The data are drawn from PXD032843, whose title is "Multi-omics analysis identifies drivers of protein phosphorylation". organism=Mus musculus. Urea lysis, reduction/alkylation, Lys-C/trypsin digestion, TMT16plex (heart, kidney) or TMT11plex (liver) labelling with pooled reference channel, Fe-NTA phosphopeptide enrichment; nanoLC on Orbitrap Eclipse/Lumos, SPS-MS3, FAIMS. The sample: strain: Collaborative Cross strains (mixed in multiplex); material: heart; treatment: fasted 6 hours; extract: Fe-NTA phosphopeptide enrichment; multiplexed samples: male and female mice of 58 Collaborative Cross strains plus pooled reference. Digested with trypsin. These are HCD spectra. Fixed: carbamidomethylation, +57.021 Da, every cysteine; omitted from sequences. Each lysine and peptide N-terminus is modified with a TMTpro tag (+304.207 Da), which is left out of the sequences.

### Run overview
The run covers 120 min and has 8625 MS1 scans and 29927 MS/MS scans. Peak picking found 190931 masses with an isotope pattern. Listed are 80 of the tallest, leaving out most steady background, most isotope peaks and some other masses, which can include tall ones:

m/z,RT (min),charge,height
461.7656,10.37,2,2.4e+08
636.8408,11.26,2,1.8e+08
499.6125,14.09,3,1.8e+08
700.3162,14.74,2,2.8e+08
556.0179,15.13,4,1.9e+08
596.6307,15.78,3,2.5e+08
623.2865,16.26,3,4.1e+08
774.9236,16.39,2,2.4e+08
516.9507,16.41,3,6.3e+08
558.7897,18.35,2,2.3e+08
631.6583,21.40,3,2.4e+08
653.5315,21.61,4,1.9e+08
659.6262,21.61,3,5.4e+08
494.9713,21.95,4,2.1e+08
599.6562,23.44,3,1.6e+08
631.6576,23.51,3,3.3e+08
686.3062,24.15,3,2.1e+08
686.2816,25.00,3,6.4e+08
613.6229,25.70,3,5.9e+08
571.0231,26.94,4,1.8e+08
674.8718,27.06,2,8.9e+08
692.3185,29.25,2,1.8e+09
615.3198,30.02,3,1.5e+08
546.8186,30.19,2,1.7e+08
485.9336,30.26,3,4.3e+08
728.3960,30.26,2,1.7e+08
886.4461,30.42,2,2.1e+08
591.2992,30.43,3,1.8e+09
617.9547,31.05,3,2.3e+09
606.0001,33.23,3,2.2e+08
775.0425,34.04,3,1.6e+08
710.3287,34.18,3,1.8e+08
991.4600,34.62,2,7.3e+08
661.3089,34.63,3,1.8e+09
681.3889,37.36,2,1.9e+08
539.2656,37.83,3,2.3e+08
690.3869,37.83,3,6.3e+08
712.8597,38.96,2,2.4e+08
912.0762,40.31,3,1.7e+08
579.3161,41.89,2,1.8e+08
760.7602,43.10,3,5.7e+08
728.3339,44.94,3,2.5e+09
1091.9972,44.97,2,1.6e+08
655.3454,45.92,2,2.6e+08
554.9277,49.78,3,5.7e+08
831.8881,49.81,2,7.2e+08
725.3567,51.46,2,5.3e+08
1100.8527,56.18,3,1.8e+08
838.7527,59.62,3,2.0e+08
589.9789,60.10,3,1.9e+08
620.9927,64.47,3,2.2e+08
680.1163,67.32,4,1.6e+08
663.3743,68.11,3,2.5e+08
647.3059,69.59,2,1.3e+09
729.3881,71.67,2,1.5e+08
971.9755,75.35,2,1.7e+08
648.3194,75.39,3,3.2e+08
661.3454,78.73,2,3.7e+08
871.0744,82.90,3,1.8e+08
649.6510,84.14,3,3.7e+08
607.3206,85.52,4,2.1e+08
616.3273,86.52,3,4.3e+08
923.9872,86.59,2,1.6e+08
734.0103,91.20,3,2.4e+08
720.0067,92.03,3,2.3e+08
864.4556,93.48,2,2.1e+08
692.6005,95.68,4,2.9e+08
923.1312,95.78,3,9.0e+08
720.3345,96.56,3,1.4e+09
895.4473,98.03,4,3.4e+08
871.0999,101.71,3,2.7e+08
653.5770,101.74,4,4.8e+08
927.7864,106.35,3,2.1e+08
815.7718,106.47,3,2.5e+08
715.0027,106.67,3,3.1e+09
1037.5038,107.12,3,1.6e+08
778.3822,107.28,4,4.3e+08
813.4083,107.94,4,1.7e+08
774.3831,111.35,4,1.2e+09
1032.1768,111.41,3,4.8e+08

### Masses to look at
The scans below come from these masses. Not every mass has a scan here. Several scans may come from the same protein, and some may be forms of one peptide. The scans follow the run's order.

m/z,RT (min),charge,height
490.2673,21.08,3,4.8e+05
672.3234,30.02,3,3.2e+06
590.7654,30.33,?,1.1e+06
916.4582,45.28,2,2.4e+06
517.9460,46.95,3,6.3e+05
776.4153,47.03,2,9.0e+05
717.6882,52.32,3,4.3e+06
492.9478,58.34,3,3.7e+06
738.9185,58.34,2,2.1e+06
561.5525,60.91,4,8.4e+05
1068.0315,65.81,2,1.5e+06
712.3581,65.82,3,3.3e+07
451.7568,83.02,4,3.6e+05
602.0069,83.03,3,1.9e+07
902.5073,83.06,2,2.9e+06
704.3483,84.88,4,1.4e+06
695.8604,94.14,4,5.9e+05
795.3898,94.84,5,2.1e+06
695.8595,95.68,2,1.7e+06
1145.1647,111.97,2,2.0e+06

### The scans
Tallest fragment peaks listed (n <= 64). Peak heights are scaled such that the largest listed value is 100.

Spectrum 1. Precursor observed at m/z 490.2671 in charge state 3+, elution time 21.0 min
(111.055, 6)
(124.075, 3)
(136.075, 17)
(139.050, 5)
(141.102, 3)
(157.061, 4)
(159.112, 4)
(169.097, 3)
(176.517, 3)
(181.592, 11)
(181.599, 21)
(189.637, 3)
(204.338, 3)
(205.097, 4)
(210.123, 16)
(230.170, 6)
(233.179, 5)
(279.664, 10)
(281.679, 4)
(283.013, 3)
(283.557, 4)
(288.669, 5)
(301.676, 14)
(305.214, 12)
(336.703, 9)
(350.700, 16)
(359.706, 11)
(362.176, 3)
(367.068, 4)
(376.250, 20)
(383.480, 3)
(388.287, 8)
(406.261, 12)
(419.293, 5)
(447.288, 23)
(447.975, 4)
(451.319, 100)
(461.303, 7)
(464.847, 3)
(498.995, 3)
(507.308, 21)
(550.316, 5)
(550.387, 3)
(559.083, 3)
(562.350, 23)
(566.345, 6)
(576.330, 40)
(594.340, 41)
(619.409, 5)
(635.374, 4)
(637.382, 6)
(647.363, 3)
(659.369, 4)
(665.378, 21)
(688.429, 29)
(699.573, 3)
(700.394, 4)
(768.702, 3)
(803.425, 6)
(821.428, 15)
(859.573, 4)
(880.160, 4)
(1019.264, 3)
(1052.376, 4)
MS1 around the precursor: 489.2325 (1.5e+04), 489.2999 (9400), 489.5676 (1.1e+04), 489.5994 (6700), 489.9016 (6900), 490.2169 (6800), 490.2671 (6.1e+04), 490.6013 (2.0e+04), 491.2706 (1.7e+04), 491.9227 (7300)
Annotated peaks:
- 451.319: y1
- 550.387: y2
- 406.261: b1
- 507.308: b2
- 594.340: b3
- 665.378: b4
- 619.409: y3-H3PO4
- 576.330: b3-H2O
- 647.363: b4-H2O
- 821.428: b6-H3PO4
- 566.345: a3
- 637.382: a4
- 305.214: whole tag
Candidate peptides:
- TTSASS(ph)VK [fairly confident, 85%]
- TTSAS(ph)SVK [doubtful, 10%]
Positional isomers that this scan does not fully resolve.
Source protein: Microtubule-associated protein 4 (Map4, P27546)

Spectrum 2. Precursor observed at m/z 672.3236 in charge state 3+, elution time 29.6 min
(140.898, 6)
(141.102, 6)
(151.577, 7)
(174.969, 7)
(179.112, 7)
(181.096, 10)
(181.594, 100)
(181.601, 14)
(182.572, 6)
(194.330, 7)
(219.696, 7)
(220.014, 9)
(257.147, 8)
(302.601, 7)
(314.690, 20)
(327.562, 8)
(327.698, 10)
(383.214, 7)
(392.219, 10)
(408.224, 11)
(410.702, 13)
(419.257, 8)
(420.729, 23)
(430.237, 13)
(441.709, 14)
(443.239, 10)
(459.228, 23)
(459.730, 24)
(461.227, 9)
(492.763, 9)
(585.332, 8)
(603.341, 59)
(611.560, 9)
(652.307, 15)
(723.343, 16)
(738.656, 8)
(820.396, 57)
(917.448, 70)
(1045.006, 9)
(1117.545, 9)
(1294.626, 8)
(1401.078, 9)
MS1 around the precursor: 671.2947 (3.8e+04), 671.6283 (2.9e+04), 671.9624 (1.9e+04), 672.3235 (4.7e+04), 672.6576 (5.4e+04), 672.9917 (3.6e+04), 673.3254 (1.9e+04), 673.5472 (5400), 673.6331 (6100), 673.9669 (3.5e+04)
Annotated peaks:
- 652.307: y6
- 723.343: y7
- 820.396: y8
- 410.702: y8++
- 917.448: y9
- 459.228: y9++
- 419.257: b1
- 603.341: b3-H3PO4
- 459.730: y9++ isotope
Candidate peptides:
- NTT(ph)PTGAAPPAGMTSTR [tentative, 60%]
- NT(ph)TPTGAAPPAGMTSTR [doubtful, 20%]
Positional isomers that this scan does not fully resolve.
Source protein: Microtubule-associated protein 4 (Map4, P27546)

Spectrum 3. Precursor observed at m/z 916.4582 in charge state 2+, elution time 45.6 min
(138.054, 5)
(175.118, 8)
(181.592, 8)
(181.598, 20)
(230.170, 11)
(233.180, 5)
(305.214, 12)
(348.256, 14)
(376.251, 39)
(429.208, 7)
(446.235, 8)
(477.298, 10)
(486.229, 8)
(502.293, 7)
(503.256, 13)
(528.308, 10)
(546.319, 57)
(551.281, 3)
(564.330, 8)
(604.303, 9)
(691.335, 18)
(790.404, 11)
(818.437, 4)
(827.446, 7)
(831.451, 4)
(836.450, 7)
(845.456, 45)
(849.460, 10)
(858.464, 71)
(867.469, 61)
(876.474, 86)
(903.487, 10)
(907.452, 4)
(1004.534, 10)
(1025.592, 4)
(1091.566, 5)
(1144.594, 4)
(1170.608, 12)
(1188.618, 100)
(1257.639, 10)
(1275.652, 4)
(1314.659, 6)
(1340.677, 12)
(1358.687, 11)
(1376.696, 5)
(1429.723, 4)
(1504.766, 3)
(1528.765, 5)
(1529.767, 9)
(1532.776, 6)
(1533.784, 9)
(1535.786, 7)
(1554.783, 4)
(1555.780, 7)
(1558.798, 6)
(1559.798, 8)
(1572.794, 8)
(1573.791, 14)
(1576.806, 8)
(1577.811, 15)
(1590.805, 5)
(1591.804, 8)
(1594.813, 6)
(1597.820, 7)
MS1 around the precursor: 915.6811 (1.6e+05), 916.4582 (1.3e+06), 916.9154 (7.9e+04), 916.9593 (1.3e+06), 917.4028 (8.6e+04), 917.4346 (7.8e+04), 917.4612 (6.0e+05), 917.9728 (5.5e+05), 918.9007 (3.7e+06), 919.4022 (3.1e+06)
Annotated peaks:
- 175.118: y1
- 446.235: y4
- 503.256: y5
- 604.303: y6
- 691.335: y7
- 790.404: y8
- 903.487: y9
- 1004.534: y10
- 1091.566: y11
- 1188.618: y12
- 376.251: b1
- 477.298: b2
- 429.208: y4-NH3
- 486.229: y5-NH3
- 1170.608: y12-H2O
- 1257.639: y13-H3PO4
- 1358.687: y14-H3PO4
- 546.319: b3-H3PO4
- 831.451: b6-H3PO4
- 348.256: a1
- 867.469: parent-H3PO4++
- 907.452: parent-H2O++
- 305.214: whole tag
Candidate peptides:
- ATS(ph)PSTLVSTGPSSR [confident, 99%]
Source protein: Microtubule-associated protein 4 (Map4, P27546)

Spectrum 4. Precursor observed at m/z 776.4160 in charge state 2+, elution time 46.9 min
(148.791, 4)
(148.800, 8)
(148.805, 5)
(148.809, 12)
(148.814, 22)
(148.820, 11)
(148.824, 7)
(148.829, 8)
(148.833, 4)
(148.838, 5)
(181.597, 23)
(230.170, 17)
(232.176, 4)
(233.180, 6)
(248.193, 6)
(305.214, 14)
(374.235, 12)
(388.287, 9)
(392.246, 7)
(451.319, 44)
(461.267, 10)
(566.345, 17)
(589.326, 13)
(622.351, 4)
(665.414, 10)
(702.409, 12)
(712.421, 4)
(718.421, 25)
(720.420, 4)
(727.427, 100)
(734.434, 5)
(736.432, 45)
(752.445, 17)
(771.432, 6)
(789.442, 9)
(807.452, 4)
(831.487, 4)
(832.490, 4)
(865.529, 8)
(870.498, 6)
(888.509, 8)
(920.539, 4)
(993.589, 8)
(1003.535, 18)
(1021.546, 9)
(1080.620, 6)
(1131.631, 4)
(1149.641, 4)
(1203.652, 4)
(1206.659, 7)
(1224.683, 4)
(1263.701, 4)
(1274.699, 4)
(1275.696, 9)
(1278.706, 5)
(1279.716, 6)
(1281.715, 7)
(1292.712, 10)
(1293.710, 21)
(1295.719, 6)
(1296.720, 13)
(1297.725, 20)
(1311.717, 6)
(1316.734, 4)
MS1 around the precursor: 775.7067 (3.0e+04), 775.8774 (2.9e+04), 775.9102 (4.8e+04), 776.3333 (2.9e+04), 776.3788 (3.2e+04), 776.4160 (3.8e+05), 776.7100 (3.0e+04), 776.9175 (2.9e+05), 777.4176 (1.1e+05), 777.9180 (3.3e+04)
Annotated peaks:
- 451.319: y1
- 566.345: y2
- 665.414: y3
- 752.445: y4
- 865.529: y5
- 993.589: y7
- 1080.620: y8
- 734.434: y4-H2O
- 461.267: b2-H3PO4
- 589.326: b4-H3PO4
- 702.409: b5-H3PO4
- 789.442: b6-H3PO4
- 888.509: b7-H3PO4
- 1003.535: b8-H3PO4
- 727.427: parent-H3PO4++
- 305.214: whole tag
Candidate peptides:
- S(ph)SGALSVDK [tentative, 55%]
- SS(ph)GALSVDK [tentative, 40%]
Positional isomers that this scan does not fully resolve.
Source protein: Microtubule-associated protein 4 (Map4, P27546)

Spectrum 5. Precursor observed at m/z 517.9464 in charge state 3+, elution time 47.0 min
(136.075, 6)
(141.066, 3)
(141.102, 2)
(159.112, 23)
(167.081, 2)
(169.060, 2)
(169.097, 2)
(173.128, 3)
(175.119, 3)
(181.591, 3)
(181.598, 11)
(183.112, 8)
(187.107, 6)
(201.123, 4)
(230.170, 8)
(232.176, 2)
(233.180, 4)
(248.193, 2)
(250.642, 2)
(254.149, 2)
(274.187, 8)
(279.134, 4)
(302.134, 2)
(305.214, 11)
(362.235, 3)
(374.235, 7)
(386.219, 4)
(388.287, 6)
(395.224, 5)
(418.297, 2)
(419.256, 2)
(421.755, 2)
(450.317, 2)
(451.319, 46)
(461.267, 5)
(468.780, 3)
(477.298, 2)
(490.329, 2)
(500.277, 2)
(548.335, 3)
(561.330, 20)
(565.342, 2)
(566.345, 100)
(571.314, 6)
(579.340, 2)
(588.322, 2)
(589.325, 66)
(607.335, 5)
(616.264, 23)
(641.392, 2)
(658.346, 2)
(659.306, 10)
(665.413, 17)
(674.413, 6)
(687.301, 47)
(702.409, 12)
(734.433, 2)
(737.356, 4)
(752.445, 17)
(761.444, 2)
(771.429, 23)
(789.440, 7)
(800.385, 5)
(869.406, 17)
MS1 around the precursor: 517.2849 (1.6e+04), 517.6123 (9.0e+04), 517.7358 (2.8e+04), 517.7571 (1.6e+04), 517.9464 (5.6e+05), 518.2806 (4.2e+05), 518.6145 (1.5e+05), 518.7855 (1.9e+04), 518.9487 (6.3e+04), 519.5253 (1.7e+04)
Annotated peaks:
- 451.319: y1
- 566.345: y2
- 665.413: y3
- 752.445: y4
- 616.264: b3
- 687.301: b4
- 800.385: b5
- 548.335: y2-H2O
- 734.433: y4-H2O
- 461.267: b2-H3PO4
- 589.325: b4-H3PO4
- 702.409: b5-H3PO4
- 789.440: b6-H3PO4
- 869.406: b6-H2O
- 659.306: a4
- 159.112: int(SV-CO)
- 169.097: int(SV-H2O)
- 173.128: int(LS-CO)
- 183.112: int(LS-H2O)
- 187.107: int(SV)
- 201.123: int(LS)
- 302.134: int(SVD)
- 305.214: whole tag
Candidate peptides:
- S(ph)SGALSVDK [leaning, 75%]
- SS(ph)GALSVDK [doubtful, 25%]
Positional isomers that this scan does not fully resolve.
Source protein: Microtubule-associated protein 4 (Map4, P27546)

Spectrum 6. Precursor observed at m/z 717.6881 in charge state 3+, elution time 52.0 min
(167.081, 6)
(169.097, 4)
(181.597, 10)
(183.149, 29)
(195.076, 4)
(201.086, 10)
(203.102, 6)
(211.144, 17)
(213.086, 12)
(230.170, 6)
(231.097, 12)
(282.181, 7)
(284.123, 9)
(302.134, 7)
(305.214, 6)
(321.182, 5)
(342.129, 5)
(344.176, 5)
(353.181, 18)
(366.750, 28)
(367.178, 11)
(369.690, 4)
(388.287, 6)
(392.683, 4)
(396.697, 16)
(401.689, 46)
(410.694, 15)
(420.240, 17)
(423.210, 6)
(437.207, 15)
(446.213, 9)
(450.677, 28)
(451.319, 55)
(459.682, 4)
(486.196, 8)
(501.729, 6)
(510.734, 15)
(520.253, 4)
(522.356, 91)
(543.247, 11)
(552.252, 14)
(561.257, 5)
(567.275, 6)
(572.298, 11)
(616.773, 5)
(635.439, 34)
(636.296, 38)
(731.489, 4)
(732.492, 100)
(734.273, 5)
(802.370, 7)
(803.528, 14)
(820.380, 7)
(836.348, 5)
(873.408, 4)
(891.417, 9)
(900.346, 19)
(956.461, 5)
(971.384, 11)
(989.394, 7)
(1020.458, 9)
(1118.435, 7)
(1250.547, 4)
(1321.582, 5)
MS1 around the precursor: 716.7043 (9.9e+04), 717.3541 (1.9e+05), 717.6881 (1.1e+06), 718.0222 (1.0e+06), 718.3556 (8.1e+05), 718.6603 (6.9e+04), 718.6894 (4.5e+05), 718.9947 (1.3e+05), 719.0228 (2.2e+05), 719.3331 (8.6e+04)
Annotated peaks:
- 451.319: y1
- 522.356: y2
- 635.439: y3
- 732.492: y4
- 366.750: y4++
- 803.528: y5
- 420.240: b1
- 567.275: b2
- 734.273: b3
- 989.394: b6
- 1118.435: b7
- 636.296: b3-H3PO4
- 820.380: b5-H3PO4
- 900.346: b5-H2O
- 891.417: b6-H3PO4
- 971.384: b6-H2O
- 1020.458: b7-H3PO4
- 1250.547: b9-H3PO4
- 1321.582: b10-H3PO4
- 169.097: int(AP)
- 183.149: int(PL-CO)
- 201.086: int(AE)
- 203.102: int(ET-CO)
- 211.144: int(PL)
- 213.086: int(ET-H2O)
- 231.097: int(ET)
- 282.181: int(APL)
- 284.123: int(AET-H2O)
- 302.134: int(AET)
- 305.214: whole tag
Candidate peptides:
- DM(ox)S(ph)PSAETEAPLAK [confident, 99%]
Source protein: Microtubule-associated protein 4 (Map4, P27546)

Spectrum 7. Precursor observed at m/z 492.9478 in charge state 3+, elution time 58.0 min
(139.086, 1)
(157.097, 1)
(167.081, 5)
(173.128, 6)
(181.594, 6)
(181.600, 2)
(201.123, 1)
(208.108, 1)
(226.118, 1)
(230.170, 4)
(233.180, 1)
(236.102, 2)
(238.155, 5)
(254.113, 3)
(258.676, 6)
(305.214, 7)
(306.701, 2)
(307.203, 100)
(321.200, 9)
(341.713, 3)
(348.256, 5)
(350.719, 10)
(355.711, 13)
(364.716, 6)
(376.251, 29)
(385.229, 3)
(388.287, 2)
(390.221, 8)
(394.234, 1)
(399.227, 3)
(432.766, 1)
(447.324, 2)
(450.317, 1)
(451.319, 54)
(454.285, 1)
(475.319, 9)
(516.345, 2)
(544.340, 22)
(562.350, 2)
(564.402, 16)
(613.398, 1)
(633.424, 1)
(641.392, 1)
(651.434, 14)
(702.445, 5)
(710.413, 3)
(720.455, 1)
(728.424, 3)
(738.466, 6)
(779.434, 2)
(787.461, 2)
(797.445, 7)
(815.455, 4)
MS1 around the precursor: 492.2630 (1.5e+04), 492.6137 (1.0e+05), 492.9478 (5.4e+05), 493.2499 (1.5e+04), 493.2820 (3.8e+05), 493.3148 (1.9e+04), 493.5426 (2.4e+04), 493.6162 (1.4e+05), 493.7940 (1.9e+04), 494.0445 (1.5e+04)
Annotated peaks:
- 451.319: y1
- 564.402: y2
- 651.434: y3
- 738.466: y4
- 376.251: b1
- 475.319: b2
- 633.424: y3-H2O
- 720.455: y4-H2O
- 544.340: b3-H3PO4
- 641.392: b4-H3PO4
- 728.424: b5-H3PO4
- 815.455: b6-H3PO4
- 348.256: a1
- 447.324: a2
- 173.128: int(SL-CO)
- 201.123: int(SL)
- 305.214: whole tag
Candidate peptides:
- AVS(ph)PSSLK [confident, 98%]
Source protein: a variant or close relative of Microtubule-associated protein 4 (Map4, P27546)

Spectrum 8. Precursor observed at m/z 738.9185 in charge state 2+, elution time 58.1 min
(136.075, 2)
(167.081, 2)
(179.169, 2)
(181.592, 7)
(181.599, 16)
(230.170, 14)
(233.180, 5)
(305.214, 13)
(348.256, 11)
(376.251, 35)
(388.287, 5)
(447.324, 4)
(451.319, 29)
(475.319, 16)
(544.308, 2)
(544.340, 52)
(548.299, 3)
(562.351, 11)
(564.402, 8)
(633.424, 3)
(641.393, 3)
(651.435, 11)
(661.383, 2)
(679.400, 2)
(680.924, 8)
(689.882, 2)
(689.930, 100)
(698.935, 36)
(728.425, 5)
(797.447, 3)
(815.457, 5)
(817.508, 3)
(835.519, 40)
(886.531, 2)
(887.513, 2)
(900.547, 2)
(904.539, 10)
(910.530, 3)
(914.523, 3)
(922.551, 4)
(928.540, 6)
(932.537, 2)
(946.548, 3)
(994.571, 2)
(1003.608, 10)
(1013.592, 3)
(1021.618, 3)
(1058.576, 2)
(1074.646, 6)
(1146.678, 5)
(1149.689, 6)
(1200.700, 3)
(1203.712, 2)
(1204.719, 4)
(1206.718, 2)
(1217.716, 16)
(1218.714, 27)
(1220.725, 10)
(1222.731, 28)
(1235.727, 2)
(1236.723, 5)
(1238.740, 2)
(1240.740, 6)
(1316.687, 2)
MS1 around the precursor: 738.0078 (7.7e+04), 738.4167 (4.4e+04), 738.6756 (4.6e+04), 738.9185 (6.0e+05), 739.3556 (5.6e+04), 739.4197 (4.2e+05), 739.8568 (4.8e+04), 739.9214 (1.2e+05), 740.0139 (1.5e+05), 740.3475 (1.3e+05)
Same neutral mass as scan 7, at another charge and at about the same time. The peaks in common include that scan's b1, b2, y1, y2 and y3.
Annotated peaks:
- 451.319: y1
- 564.402: y2
- 651.435: y3
- 835.519: y5
- 376.251: b1
- 475.319: b2
- 633.424: y3-H2O
- 817.508: y5-H2O
- 904.539: y6-H3PO4
- 1003.608: y7-H3PO4
- 544.340: b3-H3PO4
- 641.393: b4-H3PO4
- 728.425: b5-H3PO4
- 815.457: b6-H3PO4
- 928.540: b7-H3PO4
- 348.256: a1
- 447.324: a2
- 689.930: parent-H3PO4++
- 305.214: whole tag
Candidate peptides:
- AVS(ph)PSSLK [confident, 98%]
Source protein: a variant or close relative of Microtubule-associated protein 4 (Map4, P27546)

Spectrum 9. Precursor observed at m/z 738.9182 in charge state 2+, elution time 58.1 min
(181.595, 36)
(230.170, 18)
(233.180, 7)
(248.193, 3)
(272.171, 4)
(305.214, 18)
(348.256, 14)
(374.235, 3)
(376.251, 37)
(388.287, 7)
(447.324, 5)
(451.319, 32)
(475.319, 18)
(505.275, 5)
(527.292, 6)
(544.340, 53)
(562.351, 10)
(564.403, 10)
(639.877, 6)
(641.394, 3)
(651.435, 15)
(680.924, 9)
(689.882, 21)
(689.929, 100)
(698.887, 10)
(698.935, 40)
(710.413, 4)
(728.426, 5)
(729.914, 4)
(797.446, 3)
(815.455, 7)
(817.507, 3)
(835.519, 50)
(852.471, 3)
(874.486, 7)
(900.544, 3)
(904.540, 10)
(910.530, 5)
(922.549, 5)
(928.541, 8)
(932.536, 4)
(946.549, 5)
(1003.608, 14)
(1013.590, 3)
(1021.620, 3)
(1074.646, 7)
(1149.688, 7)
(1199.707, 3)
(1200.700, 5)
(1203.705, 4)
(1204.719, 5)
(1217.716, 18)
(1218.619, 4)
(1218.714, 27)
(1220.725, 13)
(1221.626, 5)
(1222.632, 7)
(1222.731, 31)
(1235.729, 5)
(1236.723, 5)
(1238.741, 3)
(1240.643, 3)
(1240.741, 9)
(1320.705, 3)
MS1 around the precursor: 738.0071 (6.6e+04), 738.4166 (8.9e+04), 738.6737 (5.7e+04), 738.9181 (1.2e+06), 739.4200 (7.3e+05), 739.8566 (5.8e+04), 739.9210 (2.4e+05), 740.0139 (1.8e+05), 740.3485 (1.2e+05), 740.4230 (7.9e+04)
Same neutral mass as scan 7, at another charge and at about the same time. The peaks in common include that scan's b1, b2, y1, y2 and y3.
Annotated peaks:
- 451.319: y1
- 564.403: y2
- 651.435: y3
- 835.519: y5
- 376.251: b1
- 475.319: b2
- 817.507: y5-H2O
- 904.540: y6-H3PO4
- 1003.608: y7-H3PO4
- 544.340: b3-H3PO4
- 641.394: b4-H3PO4
- 728.426: b5-H3PO4
- 815.455: b6-H3PO4
- 928.541: b7-H3PO4
- 348.256: a1
- 447.324: a2
- 689.929: parent-H3PO4++
- 729.914: parent-H2O++
- 305.214: whole tag
Candidate peptides:
- AVS(ph)PSSLK [confident, 98%]
Source protein: a variant or close relative of Microtubule-associated protein 4 (Map4, P27546)

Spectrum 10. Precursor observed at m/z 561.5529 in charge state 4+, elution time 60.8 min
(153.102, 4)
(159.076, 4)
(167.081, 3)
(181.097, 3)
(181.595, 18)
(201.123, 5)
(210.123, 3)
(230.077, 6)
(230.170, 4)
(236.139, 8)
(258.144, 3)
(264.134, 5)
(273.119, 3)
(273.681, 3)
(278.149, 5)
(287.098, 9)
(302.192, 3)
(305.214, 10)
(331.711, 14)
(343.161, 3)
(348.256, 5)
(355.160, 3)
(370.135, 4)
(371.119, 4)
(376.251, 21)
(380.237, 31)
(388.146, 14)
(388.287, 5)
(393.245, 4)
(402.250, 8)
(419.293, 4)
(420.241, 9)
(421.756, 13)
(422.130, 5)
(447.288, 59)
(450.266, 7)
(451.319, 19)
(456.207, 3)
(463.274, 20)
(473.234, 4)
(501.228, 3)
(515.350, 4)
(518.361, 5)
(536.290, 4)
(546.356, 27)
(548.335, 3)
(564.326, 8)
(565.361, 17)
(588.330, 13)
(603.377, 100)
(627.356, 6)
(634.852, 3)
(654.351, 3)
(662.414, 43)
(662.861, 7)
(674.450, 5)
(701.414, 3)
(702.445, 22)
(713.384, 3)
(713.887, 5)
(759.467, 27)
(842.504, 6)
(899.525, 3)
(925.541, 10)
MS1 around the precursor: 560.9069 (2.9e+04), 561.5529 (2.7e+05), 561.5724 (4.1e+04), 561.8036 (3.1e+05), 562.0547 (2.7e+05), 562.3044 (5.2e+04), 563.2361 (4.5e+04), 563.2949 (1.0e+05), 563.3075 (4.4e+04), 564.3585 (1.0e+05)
Annotated peaks:
- 451.319: y1
- 565.361: y2
- 662.414: y3
- 331.711: y3++
- 759.467: y4
- 380.237: y4++
- 376.251: b1
- 447.288: b2
- 546.356: b3
- 603.377: b4
- 702.445: b5
- 548.335: y2-NH3
- 421.756: y5-H3PO4++
- 842.504: b7-H2O
- 348.256: a1
- 419.293: a2
- 518.361: a3
- 674.450: a5
- 159.076: int(TG)
- 201.123: int(VT)
- 230.077: int(ND)
- 258.144: int(GVT)
- 273.119: int(TGN)
- 287.098: int(GND)
- 343.161: int(NDI)
- 388.146: int(TGND)
- 305.214: whole tag
Candidate peptides:
- AAVGVTGNDITT(ph)PPNK [tentative, 60%]
- AAVGVT(ph)GNDITTPPNK [tentative, 40%]
Positional isomers that this scan does not fully resolve.
Source protein: Microtubule-associated protein 4 (Map4, P27546)

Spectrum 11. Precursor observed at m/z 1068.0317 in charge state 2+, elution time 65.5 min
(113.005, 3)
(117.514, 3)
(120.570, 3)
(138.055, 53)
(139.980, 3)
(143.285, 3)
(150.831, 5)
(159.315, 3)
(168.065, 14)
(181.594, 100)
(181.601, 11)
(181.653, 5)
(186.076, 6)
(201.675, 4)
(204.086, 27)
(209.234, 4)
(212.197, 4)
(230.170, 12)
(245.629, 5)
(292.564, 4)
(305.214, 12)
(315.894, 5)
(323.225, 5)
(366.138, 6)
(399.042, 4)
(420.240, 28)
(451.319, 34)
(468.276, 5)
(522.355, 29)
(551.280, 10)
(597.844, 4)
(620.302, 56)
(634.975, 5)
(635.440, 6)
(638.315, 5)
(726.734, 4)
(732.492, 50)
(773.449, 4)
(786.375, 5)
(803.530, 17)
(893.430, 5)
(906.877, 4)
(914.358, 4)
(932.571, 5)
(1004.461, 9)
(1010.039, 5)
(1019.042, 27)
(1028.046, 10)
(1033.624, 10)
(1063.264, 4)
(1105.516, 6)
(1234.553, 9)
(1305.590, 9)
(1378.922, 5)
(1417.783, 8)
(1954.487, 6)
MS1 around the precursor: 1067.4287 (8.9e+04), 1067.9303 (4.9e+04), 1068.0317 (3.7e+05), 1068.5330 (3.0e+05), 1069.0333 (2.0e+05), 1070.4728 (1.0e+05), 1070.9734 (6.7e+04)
Against scan 6, this peptide measures about 15.99 Da lighter. Recurring here: scan 6's b1, y1, y2, y3, y4 and y5. Moved by the same mass: scan 6's b2 to 551.280.
Annotated peaks:
- 451.319: y1
- 522.355: y2
- 635.440: y3
- 732.492: y4
- 803.530: y5
- 932.571: y6
- 1033.624: y7
- 1417.783: y11
- 420.240: b1
- 551.280: b2
- 620.302: b3-H3PO4
- 1004.461: b7-H3PO4
- 1105.516: b8-H3PO4
- 1234.553: b9-H3PO4
- 1305.590: b10-H3PO4
- 1019.042: parent-H3PO4++
- 305.214: whole tag
Candidate peptides:
- DMS(ph)PSAETEAPLAK [fairly confident, 95%]
Source protein: Microtubule-associated protein 4 (Map4, P27546)

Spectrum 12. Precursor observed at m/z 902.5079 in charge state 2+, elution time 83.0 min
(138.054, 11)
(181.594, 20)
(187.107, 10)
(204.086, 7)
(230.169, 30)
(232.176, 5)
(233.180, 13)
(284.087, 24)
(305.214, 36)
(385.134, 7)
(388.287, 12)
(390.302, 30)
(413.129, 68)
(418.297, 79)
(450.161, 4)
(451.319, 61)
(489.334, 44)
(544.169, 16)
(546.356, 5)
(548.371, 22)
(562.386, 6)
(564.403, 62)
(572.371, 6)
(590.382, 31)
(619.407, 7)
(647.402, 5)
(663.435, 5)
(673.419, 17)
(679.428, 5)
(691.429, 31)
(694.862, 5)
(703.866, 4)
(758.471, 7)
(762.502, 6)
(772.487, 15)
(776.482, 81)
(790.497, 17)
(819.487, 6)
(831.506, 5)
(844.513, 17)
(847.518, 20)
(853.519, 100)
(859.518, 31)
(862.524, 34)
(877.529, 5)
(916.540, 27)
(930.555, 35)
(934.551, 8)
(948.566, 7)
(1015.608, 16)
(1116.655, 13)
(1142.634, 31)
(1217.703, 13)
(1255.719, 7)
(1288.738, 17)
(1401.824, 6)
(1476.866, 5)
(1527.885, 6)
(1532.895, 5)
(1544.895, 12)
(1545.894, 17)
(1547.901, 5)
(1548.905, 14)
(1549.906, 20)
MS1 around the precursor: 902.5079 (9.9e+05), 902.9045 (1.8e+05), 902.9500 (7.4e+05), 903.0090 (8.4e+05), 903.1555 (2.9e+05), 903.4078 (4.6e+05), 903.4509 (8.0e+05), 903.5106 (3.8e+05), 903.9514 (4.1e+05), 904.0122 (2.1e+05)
Annotated peaks:
- 451.319: y1
- 564.403: y2
- 679.428: y3
- 776.482: y4
- 847.518: y5
- 418.297: b1
- 489.334: b2
- 590.382: b3
- 691.429: b4
- 790.497: b5
- 758.471: y4-H2O
- 916.540: y6-H3PO4
- 1015.608: y7-H3PO4
- 1116.655: y8-H3PO4
- 1217.703: y9-H3PO4
- 1288.738: y10-H3PO4
- 572.371: b3-H2O
- 673.419: b4-H2O
- 772.487: b5-H2O
- 859.518: b6-H3PO4
- 930.555: b7-H3PO4
- 1142.634: b9-H3PO4
- 1255.719: b10-H3PO4
- 390.302: a1
- 562.386: a3
- 663.435: a4
- 762.502: a5
- 853.519: parent-H3PO4++
- 305.214: whole tag
Candidate peptides:
- LATTVS(ph)APDLK [confident, 99%]
Source protein: Microtubule-associated protein 4 (Map4, P27546)

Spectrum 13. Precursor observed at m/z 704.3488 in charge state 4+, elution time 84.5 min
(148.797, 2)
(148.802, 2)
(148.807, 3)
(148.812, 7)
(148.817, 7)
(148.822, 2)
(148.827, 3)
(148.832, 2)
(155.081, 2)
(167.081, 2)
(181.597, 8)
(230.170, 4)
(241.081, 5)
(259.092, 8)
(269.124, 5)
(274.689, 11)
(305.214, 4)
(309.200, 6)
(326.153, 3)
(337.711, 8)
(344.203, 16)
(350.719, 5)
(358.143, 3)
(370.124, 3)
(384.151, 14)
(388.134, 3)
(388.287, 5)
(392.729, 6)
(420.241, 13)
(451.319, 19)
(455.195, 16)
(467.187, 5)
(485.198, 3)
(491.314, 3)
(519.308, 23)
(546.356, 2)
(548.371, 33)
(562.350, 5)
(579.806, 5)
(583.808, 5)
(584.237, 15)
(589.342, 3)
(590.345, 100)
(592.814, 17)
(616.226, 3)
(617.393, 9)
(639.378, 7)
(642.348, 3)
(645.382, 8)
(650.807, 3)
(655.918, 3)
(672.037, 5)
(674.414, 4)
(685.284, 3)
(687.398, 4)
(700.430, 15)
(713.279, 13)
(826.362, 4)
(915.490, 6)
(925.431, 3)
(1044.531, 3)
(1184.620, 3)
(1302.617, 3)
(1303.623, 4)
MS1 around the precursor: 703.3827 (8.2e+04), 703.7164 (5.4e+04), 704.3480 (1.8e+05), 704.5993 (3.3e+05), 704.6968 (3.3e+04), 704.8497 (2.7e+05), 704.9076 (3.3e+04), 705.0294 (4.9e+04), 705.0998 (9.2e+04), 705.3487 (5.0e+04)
Annotated peaks:
- 451.319: y1
- 548.371: y2
- 274.689: y2++
- 650.807: y9++
- 420.241: b1
- 519.308: b2
- 590.345: b3
- 687.398: b4
- 915.490: b6
- 1044.531: b7
- 1302.617: b9
- 617.393: y3-H3PO4
- 309.200: y3-H3PO4++
- 491.314: a2
- 562.350: a3
- 155.081: int(PG)
- 241.081: int(EE-H2O)
- 259.092: int(EE)
- 269.124: int(PGN)
- 326.153: int(PPM)
- 358.143: int(PME)
- 370.124: int(EEE-H2O)
- 384.151: int(PGND)
- 388.134: int(EEE)
- 455.195: int(PPME)
- 485.198: int(PGNDT)
- 584.237: int(PPMEE)
- 616.226: int(PMEEE)
- 713.279: int(PPMEEE)
- 305.214: whole tag
- 1303.623: b9 isotope
Candidate peptides:
- DVAPPMEEEIVPGNDTTS(ph)PK [confident, 99%]
Source protein: Microtubule-associated protein 4 (Map4, P27546)

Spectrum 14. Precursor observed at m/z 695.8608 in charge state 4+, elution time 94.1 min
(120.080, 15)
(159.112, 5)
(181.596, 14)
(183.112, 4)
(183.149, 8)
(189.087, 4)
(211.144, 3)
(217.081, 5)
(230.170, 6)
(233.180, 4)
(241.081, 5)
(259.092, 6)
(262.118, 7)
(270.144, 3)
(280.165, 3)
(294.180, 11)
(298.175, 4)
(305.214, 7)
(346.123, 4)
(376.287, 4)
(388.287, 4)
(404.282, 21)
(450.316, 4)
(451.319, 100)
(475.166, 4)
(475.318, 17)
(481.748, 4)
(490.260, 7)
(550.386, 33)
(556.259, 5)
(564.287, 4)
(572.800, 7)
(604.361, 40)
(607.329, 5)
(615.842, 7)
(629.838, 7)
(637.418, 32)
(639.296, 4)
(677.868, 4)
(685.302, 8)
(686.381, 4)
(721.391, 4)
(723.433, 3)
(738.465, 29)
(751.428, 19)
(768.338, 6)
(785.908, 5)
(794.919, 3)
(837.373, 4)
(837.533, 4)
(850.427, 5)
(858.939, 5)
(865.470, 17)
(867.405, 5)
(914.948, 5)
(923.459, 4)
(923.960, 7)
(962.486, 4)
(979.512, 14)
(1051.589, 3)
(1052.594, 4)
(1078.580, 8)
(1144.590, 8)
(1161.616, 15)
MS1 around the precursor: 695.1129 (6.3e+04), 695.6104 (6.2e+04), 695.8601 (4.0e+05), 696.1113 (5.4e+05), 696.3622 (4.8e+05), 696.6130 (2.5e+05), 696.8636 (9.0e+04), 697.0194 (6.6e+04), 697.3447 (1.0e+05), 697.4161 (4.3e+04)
Annotated peaks:
- 451.319: y1
- 550.386: y2
- 637.418: y3
- 738.465: y4
- 837.533: y5
- 404.282: b1
- 475.318: b2
- 604.361: b3
- 751.428: b4
- 865.470: b5
- 979.512: b6
- 1078.580: b7
- 962.486: b6-NH3
- 1161.616: b8-H3PO4
- 376.287: a1
- 723.433: a4
- 183.149: int(PL-CO)
- 189.087: int(TS)
- 211.144: int(PL)
- 217.081: int(SE)
- 241.081: int(EE-H2O)
- 259.092: int(EE)
- 262.118: int(FN)
- 280.165: int(PLS-H2O)
- 298.175: int(PLS)
- 346.123: int(SEE)
- 475.166: int(SEEE)
- 556.259: int(PLSEE)
- 685.302: int(PLSEEE)
- 120.080: imm F
- 305.214: whole tag
Candidate peptides:
- VAEFNNVT(ph)PLSEEEVTSVK [confident, 98%]
Source protein: Microtubule-associated protein 4 (Map4, P27546)

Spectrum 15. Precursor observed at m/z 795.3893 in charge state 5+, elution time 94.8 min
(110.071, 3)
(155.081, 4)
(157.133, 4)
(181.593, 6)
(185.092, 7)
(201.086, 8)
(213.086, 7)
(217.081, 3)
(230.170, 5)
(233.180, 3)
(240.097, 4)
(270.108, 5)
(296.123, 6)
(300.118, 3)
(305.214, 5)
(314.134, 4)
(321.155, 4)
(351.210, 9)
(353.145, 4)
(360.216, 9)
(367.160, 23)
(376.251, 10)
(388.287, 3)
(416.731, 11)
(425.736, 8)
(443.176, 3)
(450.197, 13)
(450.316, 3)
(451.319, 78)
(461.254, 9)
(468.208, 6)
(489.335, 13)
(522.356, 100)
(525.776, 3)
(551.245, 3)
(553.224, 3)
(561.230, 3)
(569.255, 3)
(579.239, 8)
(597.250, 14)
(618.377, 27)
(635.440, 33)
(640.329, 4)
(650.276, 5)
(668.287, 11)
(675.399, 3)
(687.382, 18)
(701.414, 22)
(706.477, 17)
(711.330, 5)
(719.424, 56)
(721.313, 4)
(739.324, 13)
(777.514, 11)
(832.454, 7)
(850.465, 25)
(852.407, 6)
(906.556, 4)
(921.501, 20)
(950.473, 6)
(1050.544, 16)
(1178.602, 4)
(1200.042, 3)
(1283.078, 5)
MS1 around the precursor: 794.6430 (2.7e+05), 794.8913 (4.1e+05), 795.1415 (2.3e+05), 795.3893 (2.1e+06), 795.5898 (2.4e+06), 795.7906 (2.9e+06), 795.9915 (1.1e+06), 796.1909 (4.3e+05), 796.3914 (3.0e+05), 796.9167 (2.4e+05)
Annotated peaks:
- 451.319: y1
- 522.356: y2
- 635.440: y3
- 706.477: y4
- 777.514: y5
- 906.556: y6
- 687.382: y11++
- 376.251: b1
- 489.335: b2
- 618.377: b3
- 719.424: b4
- 850.465: b5
- 921.501: b6
- 1050.544: b7
- 1178.602: b8
- 701.414: b4-H2O
- 832.454: b5-H2O
- 950.473: b15-H3PO4++
- 155.081: int(PG)
- 185.092: int(PS)
- 201.086: int(AE)
- 213.086: int(PD)
- 217.081: int(TD)
- 270.108: int(GPD)
- 296.123: int(PDT-H2O)
- 314.134: int(PDT)
- 367.160: int(PGPD)
- 443.176: int(PDTE)
- 468.208: int(PGPDT)
- 597.250: int(PGPDTE)
- 110.071: imm H
- 305.214: whole tag
Candidate peptides:
- ALETMAEQTTDVVHS(ph)PSTDTTPGPDTEAALAK [leaning, 70%]
- ALETMAEQTT(ph)DVVHSPSTDTTPGPDTEAALAK [doubtful, 10%]
- ALETMAEQTTDVVHSPSTDTT(ph)PGPDTEAALAK [doubtful, 5%]
Positional isomers that this scan does not fully resolve.
Source protein: Microtubule-associated protein 4 (Map4, P27546)

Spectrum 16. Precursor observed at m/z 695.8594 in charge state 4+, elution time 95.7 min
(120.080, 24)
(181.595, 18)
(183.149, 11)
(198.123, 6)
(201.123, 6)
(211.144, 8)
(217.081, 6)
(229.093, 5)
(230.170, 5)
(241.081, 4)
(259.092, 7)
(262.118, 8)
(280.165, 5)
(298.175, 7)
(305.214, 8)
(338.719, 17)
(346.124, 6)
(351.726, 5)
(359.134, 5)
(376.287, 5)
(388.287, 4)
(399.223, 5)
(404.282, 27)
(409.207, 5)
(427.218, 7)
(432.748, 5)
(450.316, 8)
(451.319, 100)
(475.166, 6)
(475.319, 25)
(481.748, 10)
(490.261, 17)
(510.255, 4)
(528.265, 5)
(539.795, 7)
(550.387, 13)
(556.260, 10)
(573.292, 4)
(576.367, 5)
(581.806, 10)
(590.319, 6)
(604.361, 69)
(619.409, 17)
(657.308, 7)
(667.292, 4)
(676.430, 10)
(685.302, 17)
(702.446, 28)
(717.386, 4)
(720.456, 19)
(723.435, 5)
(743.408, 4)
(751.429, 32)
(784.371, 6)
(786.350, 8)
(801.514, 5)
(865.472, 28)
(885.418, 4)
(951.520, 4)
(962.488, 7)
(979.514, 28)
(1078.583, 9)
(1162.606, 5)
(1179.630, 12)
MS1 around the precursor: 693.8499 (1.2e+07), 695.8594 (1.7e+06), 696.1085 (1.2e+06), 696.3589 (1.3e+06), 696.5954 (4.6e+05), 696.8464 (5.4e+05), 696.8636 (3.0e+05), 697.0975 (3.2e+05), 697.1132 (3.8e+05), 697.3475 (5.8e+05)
The same precursor as scan 14, but 2 min later. A modification may sit on another residue here, which would move the fragments between the two sites. The peaks in common include scan 14's b2, b3, b4, b5, b6, b7, y1 and y2.
Annotated peaks:
- 451.319: y1
- 550.387: y2
- 717.386: y3
- 404.282: b1
- 475.319: b2
- 604.361: b3
- 751.429: b4
- 865.472: b5
- 979.514: b6
- 1078.583: b7
- 1179.630: b8
- 619.409: y3-H3PO4
- 720.456: y4-H3PO4
- 962.488: b6-NH3
- 1162.606: b8-NH3
- 376.287: a1
- 576.367: a3
- 723.435: a4
- 951.520: a6
- 183.149: int(PL-CO)
- 201.123: int(VT)
- 211.144: int(PL)
- 217.081: int(SE)
- 229.093: int(NN)
- 241.081: int(EE-H2O)
- 259.092: int(EE)
- 262.118: int(FN)
- 280.165: int(VTP-H2O)
- 298.175: int(VTP)
- 346.124: int(SEE)
- 399.223: int(TPLS)
- 427.218: int(PLSE)
- 475.166: int(SEEE)
- 556.260: int(PLSEE)
- 685.302: int(PLSEEE)
- 120.080: imm F
- 305.214: whole tag
Candidate peptides:
- VAEFNNVTPLSEEEVTS(ph)VK [fairly confident, 95%]
Source protein: Microtubule-associated protein 4 (Map4, P27546)

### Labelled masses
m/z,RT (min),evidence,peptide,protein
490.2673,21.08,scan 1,TTSASS(ph)VK (site uncertain),Map4
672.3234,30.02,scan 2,NTT(ph)PTGAAPPAGMTSTR (site uncertain),Map4
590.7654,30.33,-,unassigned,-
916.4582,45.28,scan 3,ATS(ph)PSTLVSTGPSSR,Map4
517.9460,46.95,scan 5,S(ph)SGALSVDK (site uncertain),Map4
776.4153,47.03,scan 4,S(ph)SGALSVDK (site uncertain),Map4
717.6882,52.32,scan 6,DM(ox)S(ph)PSAETEAPLAK,Map4
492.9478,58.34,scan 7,AVS(ph)PSSLK,a variant or close relative of Map4
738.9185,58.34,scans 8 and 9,AVS(ph)PSSLK,a variant or close relative of Map4
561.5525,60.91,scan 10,AAVGVTGNDITT(ph)PPNK (site uncertain),Map4
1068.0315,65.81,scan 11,DMS(ph)PSAETEAPLAK,Map4
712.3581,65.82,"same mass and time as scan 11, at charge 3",DMS(ph)PSAETEAPLAK,Map4
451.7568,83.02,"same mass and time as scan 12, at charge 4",LATTVS(ph)APDLK,Map4
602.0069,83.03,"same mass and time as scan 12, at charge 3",LATTVS(ph)APDLK,Map4
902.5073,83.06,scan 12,LATTVS(ph)APDLK,Map4
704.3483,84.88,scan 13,DVAPPMEEEIVPGNDTTS(ph)PK,Map4
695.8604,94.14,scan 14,VAEFNNVT(ph)PLSEEEVTSVK,Map4
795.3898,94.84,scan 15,ALETMAEQTTDVVHS(ph)PSTDTTPGPDTEAALAK (site uncertain),Map4
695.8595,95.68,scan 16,VAEFNNVTPLSEEEVTS(ph)VK,Map4
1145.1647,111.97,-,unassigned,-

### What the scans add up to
- Scans 1, 2, 3, 4, 5, 6, 7, 8, 9, 10, 11, 12, 13, 14, 15 and 16: 11 peptides of Microtubule-associated protein 4 (Map4, P27546) or of its close relatives.